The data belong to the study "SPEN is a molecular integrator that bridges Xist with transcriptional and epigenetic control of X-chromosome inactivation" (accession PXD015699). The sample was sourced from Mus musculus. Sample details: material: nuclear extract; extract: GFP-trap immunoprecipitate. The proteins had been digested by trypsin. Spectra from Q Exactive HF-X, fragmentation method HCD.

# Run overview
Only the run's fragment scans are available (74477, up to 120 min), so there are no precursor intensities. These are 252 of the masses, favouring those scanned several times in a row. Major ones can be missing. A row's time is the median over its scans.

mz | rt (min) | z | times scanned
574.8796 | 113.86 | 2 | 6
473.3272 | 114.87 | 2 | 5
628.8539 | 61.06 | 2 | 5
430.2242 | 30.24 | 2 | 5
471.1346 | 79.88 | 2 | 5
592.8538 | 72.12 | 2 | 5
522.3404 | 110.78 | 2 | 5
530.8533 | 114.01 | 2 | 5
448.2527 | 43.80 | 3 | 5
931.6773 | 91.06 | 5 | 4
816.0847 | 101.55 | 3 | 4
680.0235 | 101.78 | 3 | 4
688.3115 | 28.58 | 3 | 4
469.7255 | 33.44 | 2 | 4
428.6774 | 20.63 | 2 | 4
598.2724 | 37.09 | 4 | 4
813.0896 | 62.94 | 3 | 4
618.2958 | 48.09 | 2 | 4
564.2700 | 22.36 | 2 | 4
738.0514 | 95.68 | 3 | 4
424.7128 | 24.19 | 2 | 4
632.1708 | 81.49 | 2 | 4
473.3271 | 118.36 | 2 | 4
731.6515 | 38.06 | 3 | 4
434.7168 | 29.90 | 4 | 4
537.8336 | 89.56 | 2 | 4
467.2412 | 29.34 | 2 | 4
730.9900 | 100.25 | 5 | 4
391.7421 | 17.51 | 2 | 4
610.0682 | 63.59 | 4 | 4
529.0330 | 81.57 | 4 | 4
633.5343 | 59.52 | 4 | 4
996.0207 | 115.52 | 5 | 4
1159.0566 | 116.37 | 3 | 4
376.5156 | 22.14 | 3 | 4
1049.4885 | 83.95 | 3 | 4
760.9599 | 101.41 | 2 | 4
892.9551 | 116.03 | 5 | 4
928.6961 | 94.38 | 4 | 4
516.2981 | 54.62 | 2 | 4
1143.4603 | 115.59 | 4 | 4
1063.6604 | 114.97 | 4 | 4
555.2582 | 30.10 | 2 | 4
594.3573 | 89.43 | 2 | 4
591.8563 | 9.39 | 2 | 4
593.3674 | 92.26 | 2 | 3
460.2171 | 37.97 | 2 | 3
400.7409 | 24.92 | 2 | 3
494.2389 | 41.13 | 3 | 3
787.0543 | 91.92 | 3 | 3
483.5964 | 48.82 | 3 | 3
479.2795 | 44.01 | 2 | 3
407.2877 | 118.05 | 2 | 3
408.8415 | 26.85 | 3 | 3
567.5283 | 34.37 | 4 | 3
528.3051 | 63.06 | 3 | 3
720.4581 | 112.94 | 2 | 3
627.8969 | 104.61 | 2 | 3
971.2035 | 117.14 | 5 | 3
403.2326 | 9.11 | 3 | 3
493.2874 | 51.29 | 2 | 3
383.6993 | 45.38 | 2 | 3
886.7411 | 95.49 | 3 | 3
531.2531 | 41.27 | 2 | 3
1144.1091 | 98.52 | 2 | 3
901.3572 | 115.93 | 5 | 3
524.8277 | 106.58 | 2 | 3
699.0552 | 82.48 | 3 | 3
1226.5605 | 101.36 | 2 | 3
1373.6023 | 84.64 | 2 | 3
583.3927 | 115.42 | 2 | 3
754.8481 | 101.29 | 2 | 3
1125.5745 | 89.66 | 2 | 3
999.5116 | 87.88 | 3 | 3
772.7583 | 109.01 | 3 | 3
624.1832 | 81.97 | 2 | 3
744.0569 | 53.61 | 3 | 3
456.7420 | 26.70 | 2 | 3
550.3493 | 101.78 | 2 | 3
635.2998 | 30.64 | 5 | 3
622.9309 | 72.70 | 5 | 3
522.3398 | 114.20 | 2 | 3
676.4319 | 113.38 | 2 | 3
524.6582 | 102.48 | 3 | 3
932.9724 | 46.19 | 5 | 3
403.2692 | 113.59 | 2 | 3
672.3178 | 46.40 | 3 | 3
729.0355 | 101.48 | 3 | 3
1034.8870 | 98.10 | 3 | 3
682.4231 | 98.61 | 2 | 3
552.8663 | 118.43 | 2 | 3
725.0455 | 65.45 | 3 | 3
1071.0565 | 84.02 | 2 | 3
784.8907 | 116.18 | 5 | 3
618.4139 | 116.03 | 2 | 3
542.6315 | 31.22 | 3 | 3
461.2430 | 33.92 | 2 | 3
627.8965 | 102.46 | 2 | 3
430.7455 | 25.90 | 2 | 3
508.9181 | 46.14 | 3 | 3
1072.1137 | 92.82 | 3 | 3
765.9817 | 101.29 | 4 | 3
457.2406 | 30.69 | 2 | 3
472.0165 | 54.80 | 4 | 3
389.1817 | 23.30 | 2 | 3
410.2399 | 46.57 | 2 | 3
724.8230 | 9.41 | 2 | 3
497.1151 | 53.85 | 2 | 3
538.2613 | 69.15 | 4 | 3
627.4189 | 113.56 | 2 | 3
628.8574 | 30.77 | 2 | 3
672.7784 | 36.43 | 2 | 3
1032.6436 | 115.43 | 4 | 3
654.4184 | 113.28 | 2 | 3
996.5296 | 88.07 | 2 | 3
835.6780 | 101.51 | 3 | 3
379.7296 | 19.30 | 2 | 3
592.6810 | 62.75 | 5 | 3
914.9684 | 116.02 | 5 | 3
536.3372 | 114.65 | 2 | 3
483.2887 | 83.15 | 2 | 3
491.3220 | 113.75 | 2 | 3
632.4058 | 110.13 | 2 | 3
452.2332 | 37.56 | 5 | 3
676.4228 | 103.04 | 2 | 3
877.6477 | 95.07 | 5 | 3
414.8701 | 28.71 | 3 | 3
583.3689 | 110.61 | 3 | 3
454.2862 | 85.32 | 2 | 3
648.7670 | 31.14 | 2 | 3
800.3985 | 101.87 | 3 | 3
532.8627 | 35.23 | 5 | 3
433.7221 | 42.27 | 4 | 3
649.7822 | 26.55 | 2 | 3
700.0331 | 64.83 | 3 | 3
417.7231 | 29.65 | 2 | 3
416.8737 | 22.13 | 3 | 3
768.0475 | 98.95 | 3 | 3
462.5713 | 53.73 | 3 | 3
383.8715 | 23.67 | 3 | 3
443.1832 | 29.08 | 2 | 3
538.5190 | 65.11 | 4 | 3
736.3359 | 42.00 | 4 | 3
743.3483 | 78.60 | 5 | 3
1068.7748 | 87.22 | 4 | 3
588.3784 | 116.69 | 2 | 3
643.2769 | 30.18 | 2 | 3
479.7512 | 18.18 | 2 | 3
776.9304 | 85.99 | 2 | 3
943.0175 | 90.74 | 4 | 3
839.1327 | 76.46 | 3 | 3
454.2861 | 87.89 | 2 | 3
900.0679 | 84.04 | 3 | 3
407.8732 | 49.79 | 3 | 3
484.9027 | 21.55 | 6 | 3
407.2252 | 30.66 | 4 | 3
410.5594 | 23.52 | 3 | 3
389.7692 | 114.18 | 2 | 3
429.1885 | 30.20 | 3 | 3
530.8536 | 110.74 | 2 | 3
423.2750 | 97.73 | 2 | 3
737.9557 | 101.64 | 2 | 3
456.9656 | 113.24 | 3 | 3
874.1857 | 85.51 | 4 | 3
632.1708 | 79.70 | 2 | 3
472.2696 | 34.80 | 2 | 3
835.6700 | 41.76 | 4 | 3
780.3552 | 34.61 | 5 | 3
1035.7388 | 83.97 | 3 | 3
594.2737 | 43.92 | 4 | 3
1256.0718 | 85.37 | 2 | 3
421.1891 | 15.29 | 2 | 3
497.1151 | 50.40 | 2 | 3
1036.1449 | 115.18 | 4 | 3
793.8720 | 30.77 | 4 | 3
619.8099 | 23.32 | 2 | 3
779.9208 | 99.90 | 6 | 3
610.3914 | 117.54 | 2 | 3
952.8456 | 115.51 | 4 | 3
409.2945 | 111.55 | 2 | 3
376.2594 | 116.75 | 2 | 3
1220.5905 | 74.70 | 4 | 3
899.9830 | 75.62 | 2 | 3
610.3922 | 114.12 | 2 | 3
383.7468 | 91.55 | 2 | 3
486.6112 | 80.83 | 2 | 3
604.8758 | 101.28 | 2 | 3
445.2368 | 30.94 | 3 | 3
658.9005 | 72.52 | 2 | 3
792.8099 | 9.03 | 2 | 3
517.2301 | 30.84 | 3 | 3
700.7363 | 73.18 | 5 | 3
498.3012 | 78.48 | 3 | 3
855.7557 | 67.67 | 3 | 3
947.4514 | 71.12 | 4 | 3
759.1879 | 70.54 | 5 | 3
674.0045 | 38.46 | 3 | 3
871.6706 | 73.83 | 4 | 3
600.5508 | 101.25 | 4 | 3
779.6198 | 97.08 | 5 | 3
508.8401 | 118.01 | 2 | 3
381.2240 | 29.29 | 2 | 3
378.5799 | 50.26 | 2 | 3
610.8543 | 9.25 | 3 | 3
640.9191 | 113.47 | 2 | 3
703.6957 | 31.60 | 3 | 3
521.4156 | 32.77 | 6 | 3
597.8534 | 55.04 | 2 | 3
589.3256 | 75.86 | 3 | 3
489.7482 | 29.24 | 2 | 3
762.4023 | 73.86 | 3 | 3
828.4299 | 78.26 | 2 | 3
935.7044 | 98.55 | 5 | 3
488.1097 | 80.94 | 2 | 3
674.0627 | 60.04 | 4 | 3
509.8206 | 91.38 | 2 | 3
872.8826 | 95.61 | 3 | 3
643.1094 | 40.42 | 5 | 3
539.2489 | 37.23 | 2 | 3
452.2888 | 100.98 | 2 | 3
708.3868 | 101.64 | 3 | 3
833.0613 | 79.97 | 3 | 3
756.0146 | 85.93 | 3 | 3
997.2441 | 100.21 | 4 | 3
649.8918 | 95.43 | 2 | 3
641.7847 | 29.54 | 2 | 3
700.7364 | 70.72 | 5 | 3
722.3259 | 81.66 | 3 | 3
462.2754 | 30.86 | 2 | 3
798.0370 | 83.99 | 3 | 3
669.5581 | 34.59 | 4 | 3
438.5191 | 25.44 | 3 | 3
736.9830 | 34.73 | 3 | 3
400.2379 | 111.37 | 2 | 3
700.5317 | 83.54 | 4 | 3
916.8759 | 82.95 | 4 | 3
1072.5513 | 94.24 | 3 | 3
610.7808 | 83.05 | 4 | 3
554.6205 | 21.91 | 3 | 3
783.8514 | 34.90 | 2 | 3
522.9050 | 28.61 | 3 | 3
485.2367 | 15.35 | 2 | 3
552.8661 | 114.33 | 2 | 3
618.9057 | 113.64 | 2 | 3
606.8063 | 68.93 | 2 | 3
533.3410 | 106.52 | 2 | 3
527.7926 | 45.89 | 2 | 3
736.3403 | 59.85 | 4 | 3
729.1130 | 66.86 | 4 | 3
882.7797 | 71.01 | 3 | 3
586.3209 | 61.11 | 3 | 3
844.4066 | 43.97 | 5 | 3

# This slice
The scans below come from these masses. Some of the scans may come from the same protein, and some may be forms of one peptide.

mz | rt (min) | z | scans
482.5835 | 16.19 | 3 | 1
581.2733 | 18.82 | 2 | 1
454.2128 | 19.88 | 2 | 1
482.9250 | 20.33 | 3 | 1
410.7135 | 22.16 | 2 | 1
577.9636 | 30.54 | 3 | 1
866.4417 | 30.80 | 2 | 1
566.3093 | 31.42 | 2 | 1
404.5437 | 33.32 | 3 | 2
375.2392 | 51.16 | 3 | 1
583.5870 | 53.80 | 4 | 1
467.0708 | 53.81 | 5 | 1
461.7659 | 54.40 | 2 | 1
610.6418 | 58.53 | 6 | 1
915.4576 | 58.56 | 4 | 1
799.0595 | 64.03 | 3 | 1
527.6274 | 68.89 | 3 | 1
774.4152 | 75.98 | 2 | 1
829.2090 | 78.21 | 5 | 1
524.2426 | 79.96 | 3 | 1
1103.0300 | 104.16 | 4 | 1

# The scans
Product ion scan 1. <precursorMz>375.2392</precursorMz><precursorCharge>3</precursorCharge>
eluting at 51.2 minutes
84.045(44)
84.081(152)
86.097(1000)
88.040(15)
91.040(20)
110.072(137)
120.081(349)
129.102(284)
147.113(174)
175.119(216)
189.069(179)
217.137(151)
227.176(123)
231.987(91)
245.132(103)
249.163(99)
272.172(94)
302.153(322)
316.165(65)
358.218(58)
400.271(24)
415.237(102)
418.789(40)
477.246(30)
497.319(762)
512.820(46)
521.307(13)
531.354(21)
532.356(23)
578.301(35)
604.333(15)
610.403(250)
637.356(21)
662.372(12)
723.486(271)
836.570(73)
Peptide matches:
#1 VGMILLPKPR, almost certain, 99%
From: Little elongation complex subunit 2 (Ice2, Q3UZ18)
Assigned peaks: [(84.081, "imm. K-NH3"), (86.097, "imm. L/I"), (129.102, "a2"), (175.119, "y1"), (189.069, "int. GM"), (217.137, "int. MI-CO"), (227.176, "int. IL"), (245.132, "int. MI"), (249.163, "y4(2+)"), (272.172, "y2"), (302.153, "int. GMI"), (358.218, "int. MIL"), (415.237, "int. GMIL"), (418.789, "y7(2+)"), (497.319, "y4"), (512.820, "y9(2+)"), (610.403, "y5"), (723.486, "y6"), (836.570, "y7")]

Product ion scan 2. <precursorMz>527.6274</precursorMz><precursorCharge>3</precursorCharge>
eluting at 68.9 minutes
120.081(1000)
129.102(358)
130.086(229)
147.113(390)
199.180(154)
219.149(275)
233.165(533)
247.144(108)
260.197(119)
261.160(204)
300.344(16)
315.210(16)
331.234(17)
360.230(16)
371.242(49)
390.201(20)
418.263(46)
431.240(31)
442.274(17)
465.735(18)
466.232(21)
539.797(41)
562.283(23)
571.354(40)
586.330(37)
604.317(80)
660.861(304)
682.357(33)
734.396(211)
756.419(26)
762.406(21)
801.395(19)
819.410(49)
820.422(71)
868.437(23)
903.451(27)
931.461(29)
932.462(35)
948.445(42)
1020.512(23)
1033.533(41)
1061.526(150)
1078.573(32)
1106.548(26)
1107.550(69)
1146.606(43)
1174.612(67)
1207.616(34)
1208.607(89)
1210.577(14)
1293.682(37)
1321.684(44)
Peptide matches:
#1 IFLEFERVESAIK, almost certain, 99%
From: Splicing factor 45 (Rbm17, Q8JZX4)
Assigned peaks: [(120.081, "imm. F"), (129.102, "y1-H2O"), (130.086, "y1-NH3"), (147.113, "y1"), (233.165, "a2"), (260.197, "y2"), (261.160, "b2"), (331.234, "y3"), (390.201, "int. FLE"), (418.263, "y4"), (539.797, "y9(2+)"), (604.317, "y10(2+)"), (660.861, "y11(2+)"), (734.396, "y12(2+)"), (1293.682, "a11"), (1321.684, "b11")]

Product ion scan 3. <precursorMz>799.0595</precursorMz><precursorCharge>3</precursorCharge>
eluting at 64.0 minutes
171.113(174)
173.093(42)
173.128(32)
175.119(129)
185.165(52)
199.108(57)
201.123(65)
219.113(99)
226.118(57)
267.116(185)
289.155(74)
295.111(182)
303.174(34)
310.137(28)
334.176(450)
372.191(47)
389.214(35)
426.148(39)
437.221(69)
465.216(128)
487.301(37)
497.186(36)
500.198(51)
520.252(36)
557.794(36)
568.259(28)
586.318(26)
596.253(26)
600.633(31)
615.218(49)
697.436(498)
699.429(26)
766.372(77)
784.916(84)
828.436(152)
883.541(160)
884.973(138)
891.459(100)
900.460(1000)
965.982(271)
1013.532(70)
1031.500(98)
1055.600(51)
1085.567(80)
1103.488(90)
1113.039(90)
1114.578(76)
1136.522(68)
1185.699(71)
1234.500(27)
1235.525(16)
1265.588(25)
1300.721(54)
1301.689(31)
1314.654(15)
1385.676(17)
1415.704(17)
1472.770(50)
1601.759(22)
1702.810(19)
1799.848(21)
Peptide matches:
#1 AVYMMPTEGDDSSKSVPLALQR, almost certain, 99%
From: Ubiquitin carboxyl-terminal hydrolase 7 (Usp7, Q6A4J8)
Assigned peaks: [(171.113, "b2"), (175.119, "y1"), (199.108, "int. PT"), (267.116, "int. YM-CO"), (295.111, "int. YM"), (303.174, "y2"), (334.176, "b3"), (437.221, "a4"), (465.216, "b4"), (487.301, "y4"), (500.198, "int. PTEGD"), (568.259, "a5"), (596.253, "b5"), (697.436, "y6"), (883.541, "y8"), (891.459, "y17-H2O(2+)"), (900.460, "y17(2+)"), (965.982, "y18(2+)"), (1031.500, "y19(2+)"), (1113.039, "y20(2+)"), (1185.699, "y11"), (1300.721, "y12"), (1472.770, "y14")]

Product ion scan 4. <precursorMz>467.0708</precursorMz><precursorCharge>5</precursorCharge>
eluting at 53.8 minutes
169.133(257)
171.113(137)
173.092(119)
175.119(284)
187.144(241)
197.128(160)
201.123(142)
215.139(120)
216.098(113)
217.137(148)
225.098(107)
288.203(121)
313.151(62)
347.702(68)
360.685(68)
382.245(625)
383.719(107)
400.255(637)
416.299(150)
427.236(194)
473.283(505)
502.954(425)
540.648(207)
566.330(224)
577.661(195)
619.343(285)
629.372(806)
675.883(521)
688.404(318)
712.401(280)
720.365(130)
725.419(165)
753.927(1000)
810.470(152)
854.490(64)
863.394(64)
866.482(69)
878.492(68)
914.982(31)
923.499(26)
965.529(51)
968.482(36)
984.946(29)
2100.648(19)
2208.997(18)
Peptide matches:
#1 KGLTPSQIGVILRDSHGVAQVR, almost certain, 99%
From: Small ribosomal subunit protein uS15 (Rps13, P62301)
Assigned peaks: [(171.113, "int. GL"), (175.119, "y1"), (187.144, "int. LT-CO"), (197.128, "int. LT-H2O"), (215.139, "int. LT"), (216.098, "int. SQ"), (225.098, "int. SH"), (313.151, "int. PSQ"), (347.702, "b7-H2O(2+)"), (382.245, "b4-H2O"), (383.719, "y7(2+)"), (400.255, "b4"), (427.236, "y8(2+)"), (473.283, "y4"), (502.954, "y14(3+)"), (540.648, "y15(3+)"), (566.330, "b6-H2O"), (619.343, "y11(2+)"), (629.372, "y6"), (675.883, "y12(2+)"), (712.401, "b7"), (725.419, "y13(2+)"), (753.927, "y14(2+)"), (810.470, "y15(2+)"), (968.482, "y9")]

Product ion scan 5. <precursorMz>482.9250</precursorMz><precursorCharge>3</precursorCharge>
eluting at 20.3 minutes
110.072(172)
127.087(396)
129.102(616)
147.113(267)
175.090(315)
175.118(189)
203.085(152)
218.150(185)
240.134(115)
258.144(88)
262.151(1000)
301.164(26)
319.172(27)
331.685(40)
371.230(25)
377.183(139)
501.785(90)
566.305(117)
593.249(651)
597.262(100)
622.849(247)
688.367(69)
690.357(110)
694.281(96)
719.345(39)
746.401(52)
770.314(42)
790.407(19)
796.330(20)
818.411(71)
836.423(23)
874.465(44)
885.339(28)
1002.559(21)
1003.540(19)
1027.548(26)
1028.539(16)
Peptide matches:
#1 AMIEKQKEAAEAK, almost certain, 99%
From: MAP7 domain-containing protein 2 (Map7d2, A2AG50)
Assigned peaks: [(129.102, "y1-H2O"), (147.113, "y1"), (175.090, "a2"), (203.085, "b2"), (218.150, "y2"), (371.230, "int. IEK"), (501.785, "y9(2+)"), (566.305, "y10(2+)"), (622.849, "y11(2+)"), (688.367, "y12(2+)"), (746.401, "y7"), (874.465, "y8"), (1002.559, "y9")]

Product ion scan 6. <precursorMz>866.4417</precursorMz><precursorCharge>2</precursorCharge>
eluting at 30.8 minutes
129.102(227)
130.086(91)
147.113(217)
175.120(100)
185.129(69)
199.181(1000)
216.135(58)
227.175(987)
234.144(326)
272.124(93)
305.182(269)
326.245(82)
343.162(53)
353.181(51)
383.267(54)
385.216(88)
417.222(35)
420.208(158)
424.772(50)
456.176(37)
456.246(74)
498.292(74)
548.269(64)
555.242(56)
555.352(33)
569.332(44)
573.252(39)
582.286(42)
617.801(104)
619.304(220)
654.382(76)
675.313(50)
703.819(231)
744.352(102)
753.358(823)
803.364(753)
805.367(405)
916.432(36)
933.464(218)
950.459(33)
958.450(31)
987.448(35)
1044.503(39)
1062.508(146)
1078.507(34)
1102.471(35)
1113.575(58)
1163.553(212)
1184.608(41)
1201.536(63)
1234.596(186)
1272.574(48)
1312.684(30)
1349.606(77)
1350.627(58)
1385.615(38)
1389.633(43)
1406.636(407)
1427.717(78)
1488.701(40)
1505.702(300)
Peptide matches:
#1 IIVGDATEKGEAQDASK, almost certain, 99%
From: Splicing factor 45 (Rbm17, Q8JZX4)
Assigned peaks: [(129.102, "y1-H2O"), (130.086, "y1-NH3"), (147.113, "y1"), (199.181, "a2"), (216.135, "y2-H2O"), (227.175, "b2"), (234.144, "y2"), (272.124, "int. VGD"), (305.182, "y3"), (326.245, "b3"), (343.162, "int. VGDA"), (383.267, "b4"), (420.208, "y4"), (498.292, "b5"), (548.269, "y5"), (569.332, "b6"), (582.286, "y11(2+)"), (617.801, "y12(2+)"), (619.304, "y6"), (675.313, "y13(2+)"), (703.819, "y14(2+)"), (744.352, "y15-H2O(2+)"), (753.358, "y15(2+)"), (805.367, "y8"), (916.432, "y9-NH3"), (933.464, "y9"), (1044.503, "y10-H2O"), (1062.508, "y10"), (1113.575, "b11"), (1163.553, "y11"), (1184.608, "b12"), (1234.596, "y12"), (1312.684, "b13"), (1349.606, "y13"), (1389.633, "y14-NH3"), (1406.636, "y14"), (1427.717, "b14"), (1488.701, "y15-NH3"), (1505.702, "y15")]

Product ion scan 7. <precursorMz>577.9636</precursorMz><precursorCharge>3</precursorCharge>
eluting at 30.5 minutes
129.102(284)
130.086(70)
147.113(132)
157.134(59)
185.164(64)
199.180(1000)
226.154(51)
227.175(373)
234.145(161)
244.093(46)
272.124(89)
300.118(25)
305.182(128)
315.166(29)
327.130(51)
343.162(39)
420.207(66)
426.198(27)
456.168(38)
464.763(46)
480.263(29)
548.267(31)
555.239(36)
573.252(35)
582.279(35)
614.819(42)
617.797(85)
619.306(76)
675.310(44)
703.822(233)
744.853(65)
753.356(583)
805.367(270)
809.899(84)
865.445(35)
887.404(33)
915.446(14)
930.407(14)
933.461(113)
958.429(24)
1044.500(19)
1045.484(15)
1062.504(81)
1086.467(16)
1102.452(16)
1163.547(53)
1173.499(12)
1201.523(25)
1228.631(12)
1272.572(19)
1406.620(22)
The same neutral mass as scan 6, at another charge and at about the same time. Recurring here: scan 6's y9, y10, y11, y11(2+), y12(2+), y13(2+), y14(2+) and y15(2+).
Peptide matches:
#1 IIVGDATEKGEAQDASK, almost certain, 99%
From: Splicing factor 45 (Rbm17, Q8JZX4)
Assigned peaks: [(129.102, "y1-H2O"), (130.086, "y1-NH3"), (147.113, "y1"), (199.180, "a2"), (227.175, "b2"), (234.145, "y2"), (244.093, "int. QD"), (272.124, "int. VGD"), (305.182, "y3"), (315.166, "int. EKG"), (343.162, "int. VGDA"), (420.207, "y4"), (548.267, "y5"), (582.279, "y11(2+)"), (617.797, "y12(2+)"), (619.306, "y6"), (675.310, "y13(2+)"), (703.822, "y14(2+)"), (753.356, "y15(2+)"), (805.367, "y8"), (809.899, "y16(2+)"), (915.446, "y9-H2O"), (933.461, "y9"), (1044.500, "y10-H2O"), (1045.484, "y10-NH3"), (1062.504, "y10"), (1163.547, "y11")]

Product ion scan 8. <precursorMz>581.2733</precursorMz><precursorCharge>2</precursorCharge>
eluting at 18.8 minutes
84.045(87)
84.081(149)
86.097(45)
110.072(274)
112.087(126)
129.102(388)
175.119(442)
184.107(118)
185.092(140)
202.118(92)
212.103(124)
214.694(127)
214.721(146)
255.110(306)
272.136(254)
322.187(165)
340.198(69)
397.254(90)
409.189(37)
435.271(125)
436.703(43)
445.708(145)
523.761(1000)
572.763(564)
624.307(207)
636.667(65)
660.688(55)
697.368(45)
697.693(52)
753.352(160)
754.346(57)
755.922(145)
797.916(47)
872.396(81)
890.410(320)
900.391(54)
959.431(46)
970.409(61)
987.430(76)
Peptide matches:
#1 DRHEASGFSR, almost certain, 99%
From: Splicing factor 45 (Rbm17, Q8JZX4)
Assigned peaks: [(84.045, "imm. E-H2O"), (110.072, "imm. H"), (112.087, "imm. R-NH3"), (175.119, "y1"), (255.110, "b2-NH3"), (272.136, "b2"), (409.189, "b3"), (436.703, "y8-H2O(2+)"), (445.708, "y8(2+)"), (523.761, "y9(2+)"), (572.763, "precursor-NH3(2+)"), (624.307, "y6"), (753.352, "y7"), (872.396, "y8-H2O"), (890.410, "y8"), (900.391, "b8"), (959.431, "a9"), (970.409, "b9-NH3"), (987.430, "b9")]

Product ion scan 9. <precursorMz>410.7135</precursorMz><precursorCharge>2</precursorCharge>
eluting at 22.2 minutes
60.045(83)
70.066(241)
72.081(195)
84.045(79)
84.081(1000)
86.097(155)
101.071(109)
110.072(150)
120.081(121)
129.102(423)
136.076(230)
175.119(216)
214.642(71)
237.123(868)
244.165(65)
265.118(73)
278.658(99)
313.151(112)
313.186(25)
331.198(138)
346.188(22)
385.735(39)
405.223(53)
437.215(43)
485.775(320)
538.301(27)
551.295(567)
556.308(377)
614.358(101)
Peptide matches:
#1 TYPQSPK, more likely than not, 75%
#2 other, less likely, 25%
From: MAP7 domain-containing protein 2 (Map7d2, A2AG50), if the peptide is right
Assigned peaks: [(60.045, "imm. S"), (70.066, "imm. P"), (84.045, "imm. Q-NH3"), (84.081, "imm. K-NH3"), (101.071, "imm. Q"), (129.102, "y1-H2O"), (136.076, "imm. Y"), (237.123, "a2"), (244.165, "y2"), (265.118, "b2"), (278.658, "y5(2+)"), (313.151, "int. PQS"), (313.186, "y3-H2O"), (331.198, "y3"), (538.301, "y5-H2O"), (556.308, "y5")]

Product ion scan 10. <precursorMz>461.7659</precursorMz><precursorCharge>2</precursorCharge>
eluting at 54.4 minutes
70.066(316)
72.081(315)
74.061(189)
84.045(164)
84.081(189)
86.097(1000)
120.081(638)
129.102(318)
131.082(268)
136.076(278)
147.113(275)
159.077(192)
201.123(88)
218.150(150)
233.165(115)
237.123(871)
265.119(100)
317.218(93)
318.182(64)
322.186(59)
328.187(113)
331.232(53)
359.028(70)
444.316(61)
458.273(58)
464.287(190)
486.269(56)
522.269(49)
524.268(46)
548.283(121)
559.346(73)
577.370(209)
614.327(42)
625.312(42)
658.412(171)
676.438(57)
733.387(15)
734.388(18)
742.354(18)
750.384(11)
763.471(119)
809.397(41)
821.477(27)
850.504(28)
Peptide matches:
#1 TYVDLLAK, almost certain, 99%
From: Little elongation complex subunit 2 (Ice2, Q3UZ18)
Assigned peaks: [(72.081, "imm. V"), (74.061, "a1"), (84.081, "imm. K-NH3"), (86.097, "imm. L/I"), (129.102, "y1-H2O"), (136.076, "imm. Y"), (147.113, "y1"), (201.123, "y2-NH3"), (218.150, "y2"), (237.123, "a2"), (265.119, "b2"), (328.187, "int. VDL"), (331.232, "y3"), (444.316, "y4"), (559.346, "y5"), (658.412, "y6"), (821.477, "y7")]
Probably co-isolated: RISEQFTAMFR (3+), giving y2 322.186, b4 486.269, y4 524.268, b5 614.327, y5 625.312

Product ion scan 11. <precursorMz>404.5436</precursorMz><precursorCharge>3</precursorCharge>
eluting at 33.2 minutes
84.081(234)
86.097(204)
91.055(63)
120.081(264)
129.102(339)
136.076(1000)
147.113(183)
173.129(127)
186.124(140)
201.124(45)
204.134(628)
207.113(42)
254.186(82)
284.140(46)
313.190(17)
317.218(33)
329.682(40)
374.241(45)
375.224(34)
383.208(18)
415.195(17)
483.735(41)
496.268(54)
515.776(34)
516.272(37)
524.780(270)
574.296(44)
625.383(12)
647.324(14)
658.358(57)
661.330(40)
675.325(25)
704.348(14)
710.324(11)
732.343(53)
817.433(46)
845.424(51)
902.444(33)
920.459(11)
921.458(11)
Peptide matches:
#1 YGFREGQGLGK, almost certain, 99%
From: Splicing factor 45 (Rbm17, Q8JZX4)
Assigned peaks: [(84.081, "imm. K-NH3"), (86.097, "imm. L/I"), (120.081, "imm. F"), (129.102, "y1-H2O"), (136.076, "imm. Y"), (147.113, "y1"), (186.124, "y2-H2O"), (204.134, "y2"), (317.218, "y3"), (374.241, "y4"), (496.268, "y9(2+)"), (515.776, "y10-H2O(2+)"), (516.272, "y10-NH3(2+)"), (524.780, "y10(2+)"), (710.324, "b6")]

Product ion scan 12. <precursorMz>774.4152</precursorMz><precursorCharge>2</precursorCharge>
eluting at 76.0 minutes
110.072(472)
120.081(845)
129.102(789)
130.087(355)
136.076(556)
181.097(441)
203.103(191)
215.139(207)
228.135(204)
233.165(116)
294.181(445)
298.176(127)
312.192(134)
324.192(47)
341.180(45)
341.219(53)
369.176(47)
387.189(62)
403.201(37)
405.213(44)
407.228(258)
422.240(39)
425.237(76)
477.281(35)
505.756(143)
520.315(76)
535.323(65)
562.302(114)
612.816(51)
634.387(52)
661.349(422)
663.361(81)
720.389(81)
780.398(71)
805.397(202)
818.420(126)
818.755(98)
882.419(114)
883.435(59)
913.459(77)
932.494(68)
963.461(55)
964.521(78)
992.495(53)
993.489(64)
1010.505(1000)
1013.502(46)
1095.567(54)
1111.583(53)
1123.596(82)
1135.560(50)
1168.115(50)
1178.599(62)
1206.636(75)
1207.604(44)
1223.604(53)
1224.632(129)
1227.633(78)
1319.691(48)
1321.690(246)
Peptide matches:
#1 [+42.0106]-ALPTLPSYWSSRK, almost certain, 99%
From: Trichoplein keratin filament-binding protein (Tchp, Q3TVW5)
Assigned peaks: [(129.102, "y1-H2O"), (130.087, "y1-NH3"), (136.076, "imm. Y"), (215.139, "int. TL"), (294.181, "int. LPT-H2O"), (298.176, "int. LPS"), (312.192, "int. LPT"), (324.192, "b3"), (407.228, "b4-H2O"), (425.237, "b4"), (477.281, "y4"), (505.756, "y8(2+)"), (520.315, "b5-H2O"), (562.302, "y9(2+)"), (612.816, "y10(2+)"), (661.349, "y11(2+)"), (663.361, "y5"), (913.459, "y7"), (992.495, "y8-H2O"), (993.489, "y8-NH3"), (1010.505, "y8"), (1123.596, "y9"), (1206.636, "y10-H2O"), (1207.604, "y10-NH3"), (1224.632, "y10"), (1321.690, "y11")]

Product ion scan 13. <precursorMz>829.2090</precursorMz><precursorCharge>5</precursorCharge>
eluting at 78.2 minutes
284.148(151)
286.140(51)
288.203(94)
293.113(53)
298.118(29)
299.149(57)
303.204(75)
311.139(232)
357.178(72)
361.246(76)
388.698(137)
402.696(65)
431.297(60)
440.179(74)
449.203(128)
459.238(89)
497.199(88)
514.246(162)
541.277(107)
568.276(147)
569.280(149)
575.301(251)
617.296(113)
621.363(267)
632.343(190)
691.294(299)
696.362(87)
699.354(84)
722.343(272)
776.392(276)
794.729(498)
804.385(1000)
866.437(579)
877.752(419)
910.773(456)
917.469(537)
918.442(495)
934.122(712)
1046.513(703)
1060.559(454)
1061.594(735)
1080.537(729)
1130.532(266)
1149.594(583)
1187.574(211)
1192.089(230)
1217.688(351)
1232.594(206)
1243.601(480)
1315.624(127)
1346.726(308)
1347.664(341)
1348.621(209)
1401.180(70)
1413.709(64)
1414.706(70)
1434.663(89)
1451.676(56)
Peptide matches:
#1 KNIFESFVDYVAVEQLDGDNKYDAGEHGLQEAEKGVK, highly likely, 90%
From: Ubiquitin carboxyl-terminal hydrolase 7 (Usp7, Q6A4J8)
Assigned peaks: [(286.140, "int. LDG"), (303.204, "y3"), (357.178, "int. VEQ"), (431.297, "y4"), (449.203, "int. SFVD"), (632.343, "b5"), (866.437, "b7"), (934.122, "y26(3+)"), (1080.537, "b9"), (1130.532, "y21(2+)"), (1243.601, "b10"), (1315.624, "y24(2+)"), (1413.709, "b12"), (1414.706, "b12 13C")]

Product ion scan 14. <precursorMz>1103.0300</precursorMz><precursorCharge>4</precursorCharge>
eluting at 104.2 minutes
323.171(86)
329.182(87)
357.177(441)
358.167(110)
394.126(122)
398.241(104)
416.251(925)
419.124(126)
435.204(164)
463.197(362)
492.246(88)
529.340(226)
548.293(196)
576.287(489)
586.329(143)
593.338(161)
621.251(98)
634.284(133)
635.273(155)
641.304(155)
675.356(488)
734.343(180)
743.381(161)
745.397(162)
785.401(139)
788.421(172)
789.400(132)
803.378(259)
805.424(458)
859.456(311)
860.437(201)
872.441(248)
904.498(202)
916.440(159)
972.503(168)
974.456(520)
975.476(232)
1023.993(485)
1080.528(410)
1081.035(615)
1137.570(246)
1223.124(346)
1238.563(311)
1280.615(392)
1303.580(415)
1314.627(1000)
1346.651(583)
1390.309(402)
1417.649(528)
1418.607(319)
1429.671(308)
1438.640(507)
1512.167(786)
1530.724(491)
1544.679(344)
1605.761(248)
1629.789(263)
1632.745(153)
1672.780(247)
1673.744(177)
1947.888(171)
Peptide matches:
#1 IQDYDVSLDKALDELMDGDIIVFQKDDPENDNSELPTAK, highly likely, 90%
From: Ubiquitin carboxyl-terminal hydrolase 7 (Usp7, Q6A4J8)
Assigned peaks: [(329.182, "a3"), (357.177, "b3"), (394.126, "int. DYD"), (398.241, "y4-H2O"), (416.251, "y4"), (419.124, "int. MDGD"), (529.340, "y5"), (635.273, "b5"), (734.343, "b6"), (745.397, "y7"), (803.378, "b14(2+)"), (859.456, "y8"), (916.440, "b8-H2O"), (974.456, "y17(2+)"), (1023.993, "y18(2+)"), (1080.528, "y19(2+)"), (1081.035, "y19(2+) 13C"), (1280.615, "y23(2+)"), (1314.627, "y12"), (1429.671, "y13"), (1544.679, "y14"), (1605.761, "b14"), (1672.780, "y15"), (1947.888, "y17")]

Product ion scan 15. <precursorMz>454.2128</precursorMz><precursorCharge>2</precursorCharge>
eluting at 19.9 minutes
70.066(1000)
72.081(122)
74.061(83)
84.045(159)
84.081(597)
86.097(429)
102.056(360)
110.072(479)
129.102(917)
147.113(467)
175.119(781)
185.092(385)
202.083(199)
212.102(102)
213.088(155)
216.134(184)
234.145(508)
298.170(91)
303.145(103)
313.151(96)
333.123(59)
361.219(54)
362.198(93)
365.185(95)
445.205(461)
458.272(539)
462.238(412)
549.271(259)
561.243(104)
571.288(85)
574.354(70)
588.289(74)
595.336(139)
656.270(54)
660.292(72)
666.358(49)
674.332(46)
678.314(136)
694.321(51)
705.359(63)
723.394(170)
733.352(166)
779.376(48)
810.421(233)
Peptide matches:
#1 QTESPMSK, almost certain, 99%
From: MAP7 domain-containing protein 2 (Map7d2, A2AG50)
Assigned peaks: [(70.066, "imm. P"), (74.061, "imm. T"), (84.045, "imm. E-H2O"), (84.081, "imm. K-NH3"), (102.056, "imm. E"), (129.102, "y1-H2O"), (147.113, "y1"), (212.102, "b2-H2O"), (213.088, "b2-NH3"), (216.134, "y2-H2O"), (234.145, "y2"), (365.185, "y3"), (445.205, "precursor-H2O(2+)"), (462.238, "y4"), (549.271, "y5"), (656.270, "b6-H2O"), (678.314, "y6")]

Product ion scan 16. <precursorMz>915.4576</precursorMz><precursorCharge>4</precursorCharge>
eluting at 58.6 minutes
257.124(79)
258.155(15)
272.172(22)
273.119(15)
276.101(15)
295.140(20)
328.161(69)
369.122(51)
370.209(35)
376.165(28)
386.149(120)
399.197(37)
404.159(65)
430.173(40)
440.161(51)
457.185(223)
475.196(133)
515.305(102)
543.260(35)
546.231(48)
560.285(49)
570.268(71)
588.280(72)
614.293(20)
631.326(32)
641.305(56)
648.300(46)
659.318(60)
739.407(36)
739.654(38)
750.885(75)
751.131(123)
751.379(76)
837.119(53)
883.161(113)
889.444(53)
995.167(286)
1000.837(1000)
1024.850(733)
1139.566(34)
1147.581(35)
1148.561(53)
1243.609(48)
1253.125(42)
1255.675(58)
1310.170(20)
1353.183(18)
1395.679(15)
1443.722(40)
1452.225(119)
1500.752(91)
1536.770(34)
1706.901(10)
Peptide matches:
#1 SMGGAAIAPPTSLVEKDKELPRDFPYEEDSRPR, highly likely, 90%
From: Splicing factor 45 (Rbm17, Q8JZX4)
Assigned peaks: [(257.124, "int. GGAA"), (258.155, "y4(2+)"), (272.172, "y2"), (276.101, "b3"), (376.165, "a5"), (386.149, "b5-H2O"), (404.159, "b5"), (457.185, "b6-H2O"), (475.196, "b6"), (515.305, "y4"), (560.285, "a7"), (570.268, "b7-H2O"), (588.280, "b7"), (631.326, "a8"), (641.305, "b8-H2O"), (648.300, "y10(2+)"), (659.318, "b8"), (1000.837, "y25(3+)"), (1147.581, "y31(3+)"), (1253.125, "y20(2+)"), (1353.183, "y22(2+)"), (1443.722, "y24-NH3(2+)"), (1452.225, "y24(2+)"), (1500.752, "y25(2+)")]

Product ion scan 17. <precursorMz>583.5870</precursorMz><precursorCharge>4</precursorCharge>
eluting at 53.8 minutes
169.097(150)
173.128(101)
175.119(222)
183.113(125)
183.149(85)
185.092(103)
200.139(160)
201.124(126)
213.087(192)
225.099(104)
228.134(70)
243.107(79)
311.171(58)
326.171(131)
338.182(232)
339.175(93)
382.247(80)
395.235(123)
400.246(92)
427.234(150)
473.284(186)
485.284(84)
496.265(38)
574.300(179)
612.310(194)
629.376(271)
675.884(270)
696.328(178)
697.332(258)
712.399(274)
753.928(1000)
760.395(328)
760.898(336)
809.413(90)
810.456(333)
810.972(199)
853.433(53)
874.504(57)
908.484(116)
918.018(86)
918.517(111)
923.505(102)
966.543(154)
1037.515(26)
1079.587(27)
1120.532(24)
Same neutral mass as scan 4, at another charge and at about the same time. Recurring here: scan 4's b7, y1, y4, y6, y8(2+), y12(2+) and y14(2+).
Peptide matches:
#1 KGLTPSQIGVILRDSHGVAQVR, highly likely, 90%
From: Small ribosomal subunit protein uS15 (Rps13, P62301)
Assigned peaks: [(169.097, "b2-NH3"), (175.119, "y1"), (185.092, "int. PS"), (200.139, "int. QV-CO"), (225.099, "int. SH"), (228.134, "int. QV"), (382.247, "b4-H2O"), (427.234, "y8(2+)"), (473.284, "y4"), (629.376, "y6"), (675.884, "y12(2+)"), (712.399, "b7"), (753.928, "y14(2+)"), (874.504, "y16(2+)"), (918.018, "y17(2+)"), (918.517, "y17(2+) 13C"), (966.543, "y18(2+)")]

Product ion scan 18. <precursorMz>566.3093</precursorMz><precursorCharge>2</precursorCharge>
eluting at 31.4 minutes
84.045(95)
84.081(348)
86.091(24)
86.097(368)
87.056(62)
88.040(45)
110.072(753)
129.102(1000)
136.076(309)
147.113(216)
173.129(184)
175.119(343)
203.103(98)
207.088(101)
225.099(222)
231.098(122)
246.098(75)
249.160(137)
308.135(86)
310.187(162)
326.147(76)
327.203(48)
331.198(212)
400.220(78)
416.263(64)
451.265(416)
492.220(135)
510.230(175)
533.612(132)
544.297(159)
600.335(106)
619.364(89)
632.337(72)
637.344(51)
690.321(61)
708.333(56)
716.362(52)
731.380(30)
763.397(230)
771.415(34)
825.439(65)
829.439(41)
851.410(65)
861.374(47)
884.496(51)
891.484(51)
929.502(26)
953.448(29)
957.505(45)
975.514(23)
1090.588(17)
Peptide matches: unknown

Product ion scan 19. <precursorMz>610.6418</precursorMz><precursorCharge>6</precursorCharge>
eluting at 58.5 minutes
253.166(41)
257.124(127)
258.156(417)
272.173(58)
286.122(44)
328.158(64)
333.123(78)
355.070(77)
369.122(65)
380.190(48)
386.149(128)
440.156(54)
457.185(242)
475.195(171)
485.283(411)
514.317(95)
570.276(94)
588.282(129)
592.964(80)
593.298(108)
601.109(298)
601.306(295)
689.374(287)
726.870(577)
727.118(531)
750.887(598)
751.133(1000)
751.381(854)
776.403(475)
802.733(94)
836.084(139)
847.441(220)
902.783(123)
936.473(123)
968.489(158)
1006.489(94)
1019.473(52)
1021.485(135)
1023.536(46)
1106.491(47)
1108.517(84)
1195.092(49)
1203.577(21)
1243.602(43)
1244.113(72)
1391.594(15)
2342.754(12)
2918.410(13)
The same neutral mass as scan 16, at another charge and at about the same time. Recurring here: that scan's b6, b7, y2 and y4(2+).
Peptide matches:
#1 SMGGAAIAPPTSLVEKDKELPRDFPYEEDSRPR, highly likely, 90%
From: Splicing factor 45 (Rbm17, Q8JZX4)
Assigned peaks: [(257.124, "int. GGAA"), (258.156, "y4(2+)"), (272.173, "y2"), (333.123, "b4"), (380.190, "y6(2+)"), (386.149, "b5-H2O"), (457.185, "b6-H2O"), (475.195, "b6"), (570.276, "b7-H2O"), (588.282, "b7"), (592.964, "y14(3+)"), (593.298, "y14(3+) 13C"), (802.733, "y19(3+)"), (936.473, "b11-H2O"), (968.489, "y24(3+)"), (1195.092, "y19-NH3(2+)"), (1203.577, "y19(2+)"), (1244.113, "y20-H2O(2+)")]

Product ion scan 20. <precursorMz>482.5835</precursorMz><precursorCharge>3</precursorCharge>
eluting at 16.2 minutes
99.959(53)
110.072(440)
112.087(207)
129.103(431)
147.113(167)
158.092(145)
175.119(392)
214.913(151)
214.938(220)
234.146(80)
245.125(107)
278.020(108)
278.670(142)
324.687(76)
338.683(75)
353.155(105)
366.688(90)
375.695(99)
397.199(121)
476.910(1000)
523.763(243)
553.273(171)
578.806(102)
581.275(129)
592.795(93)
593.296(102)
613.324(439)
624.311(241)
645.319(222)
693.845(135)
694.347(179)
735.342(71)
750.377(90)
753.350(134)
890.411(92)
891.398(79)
Relative to scan 8, this peptide measures about 284.20 Da heavier. Recurring here: that scan's y1, y6, y7, y8 and y9(2+).
Peptide matches:
#1 RKDRHEASGFSR, almost certain, 99%
From: Splicing factor 45 (Rbm17, Q8JZX4)
Assigned peaks: [(110.072, "imm. H"), (112.087, "imm. R-NH3"), (158.092, "y1-NH3"), (175.119, "y1"), (245.125, "y2-NH3"), (278.670, "b4(2+)"), (338.683, "b5-NH3(2+)"), (476.910, "precursor-NH3(3+)"), (523.763, "y9(2+)"), (553.273, "y5"), (581.275, "y10(2+)"), (592.795, "b10(2+)"), (593.296, "b10(2+) 13C"), (624.311, "y6"), (645.319, "y11(2+)"), (735.342, "y7-H2O"), (753.350, "y7"), (890.411, "y8")]

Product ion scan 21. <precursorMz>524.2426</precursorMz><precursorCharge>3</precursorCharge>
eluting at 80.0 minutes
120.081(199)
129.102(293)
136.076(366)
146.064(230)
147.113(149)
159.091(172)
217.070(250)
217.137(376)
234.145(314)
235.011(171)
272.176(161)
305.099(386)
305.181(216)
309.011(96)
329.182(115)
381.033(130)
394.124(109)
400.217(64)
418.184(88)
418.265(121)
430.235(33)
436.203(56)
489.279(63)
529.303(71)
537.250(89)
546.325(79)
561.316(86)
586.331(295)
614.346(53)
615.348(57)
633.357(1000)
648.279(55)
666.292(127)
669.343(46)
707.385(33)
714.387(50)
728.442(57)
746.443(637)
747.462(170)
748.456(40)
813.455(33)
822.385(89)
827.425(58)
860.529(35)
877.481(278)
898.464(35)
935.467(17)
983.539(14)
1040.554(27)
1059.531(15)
Peptide matches:
#1 [+42.0106]-SLYDDLGVETSDSK, almost certain, 99%
From: Splicing factor 45 (Rbm17, Q8JZX4)
Assigned peaks: [(129.102, "y1-H2O"), (136.076, "imm. Y"), (147.113, "y1"), (234.145, "y2"), (436.203, "y4"), (537.250, "y5"), (648.279, "y6-H2O"), (666.292, "y6"), (822.385, "y8"), (935.467, "y9")]

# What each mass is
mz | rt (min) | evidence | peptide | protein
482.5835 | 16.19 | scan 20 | RKDRHEASGFSR | Rbm17
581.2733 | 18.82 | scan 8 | DRHEASGFSR | Rbm17
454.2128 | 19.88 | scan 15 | QTESPMSK | Map7d2
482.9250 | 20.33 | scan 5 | AMIEKQKEAAEAK | Map7d2
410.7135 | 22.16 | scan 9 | TYPQSPK (uncertain) | Map7d2, if the peptide is right
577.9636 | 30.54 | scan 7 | IIVGDATEKGEAQDASK | Rbm17
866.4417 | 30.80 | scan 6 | IIVGDATEKGEAQDASK | Rbm17
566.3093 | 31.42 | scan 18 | not assigned | -
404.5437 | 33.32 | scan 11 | YGFREGQGLGK | Rbm17
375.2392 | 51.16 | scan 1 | VGMILLPKPR | Ice2
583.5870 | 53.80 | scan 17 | KGLTPSQIGVILRDSHGVAQVR | Rps13
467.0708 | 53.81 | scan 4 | KGLTPSQIGVILRDSHGVAQVR | Rps13
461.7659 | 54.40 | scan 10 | TYVDLLAK | Ice2
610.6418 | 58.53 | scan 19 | SMGGAAIAPPTSLVEKDKELPRDFPYEEDSRPR | Rbm17
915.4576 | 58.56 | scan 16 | SMGGAAIAPPTSLVEKDKELPRDFPYEEDSRPR | Rbm17
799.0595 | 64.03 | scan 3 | AVYMMPTEGDDSSKSVPLALQR | Usp7
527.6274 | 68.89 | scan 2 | IFLEFERVESAIK | Rbm17
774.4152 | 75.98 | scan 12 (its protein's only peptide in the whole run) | [+42.0106]-ALPTLPSYWSSRK | Tchp (rests on one peptide)
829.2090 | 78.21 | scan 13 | KNIFESFVDYVAVEQLDGDNKYDAGEHGLQEAEKGVK | Usp7
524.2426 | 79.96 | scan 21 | [+42.0106]-SLYDDLGVETSDSK | Rbm17
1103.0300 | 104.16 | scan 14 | IQDYDVSLDKALDELMDGDIIVFQKDDPENDNSELPTAK | Usp7

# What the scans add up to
- Scans 1 and 10: 2 peptides of Little elongation complex subunit 2 (Ice2, Q3UZ18). These scans cover residues 78-87 and 103-110 of its 988 residues.
- Scans 2, 6, 7, 8, 11, 16, 19, 20 and 21: 7 peptides of Splicing factor 45 (Rbm17, Q8JZX4). These scans cover residues 2-15, 138-149, 169-201, 246-256, 277-293 and 359-371 of its 405 residues.
- Scans 3, 13 and 14: 3 peptides of Ubiquitin carboxyl-terminal hydrolase 7 (Usp7, Q6A4J8). These scans cover residues 242-263, 359-395 and 747-785 of its 1103 residues.
- Scans 5 and 15: 2 peptides of MAP7 domain-containing protein 2 (Map7d2, A2AG50). These scans cover residues 229-236 and 548-560 of its 781 residues. Scan 9 may belong here too.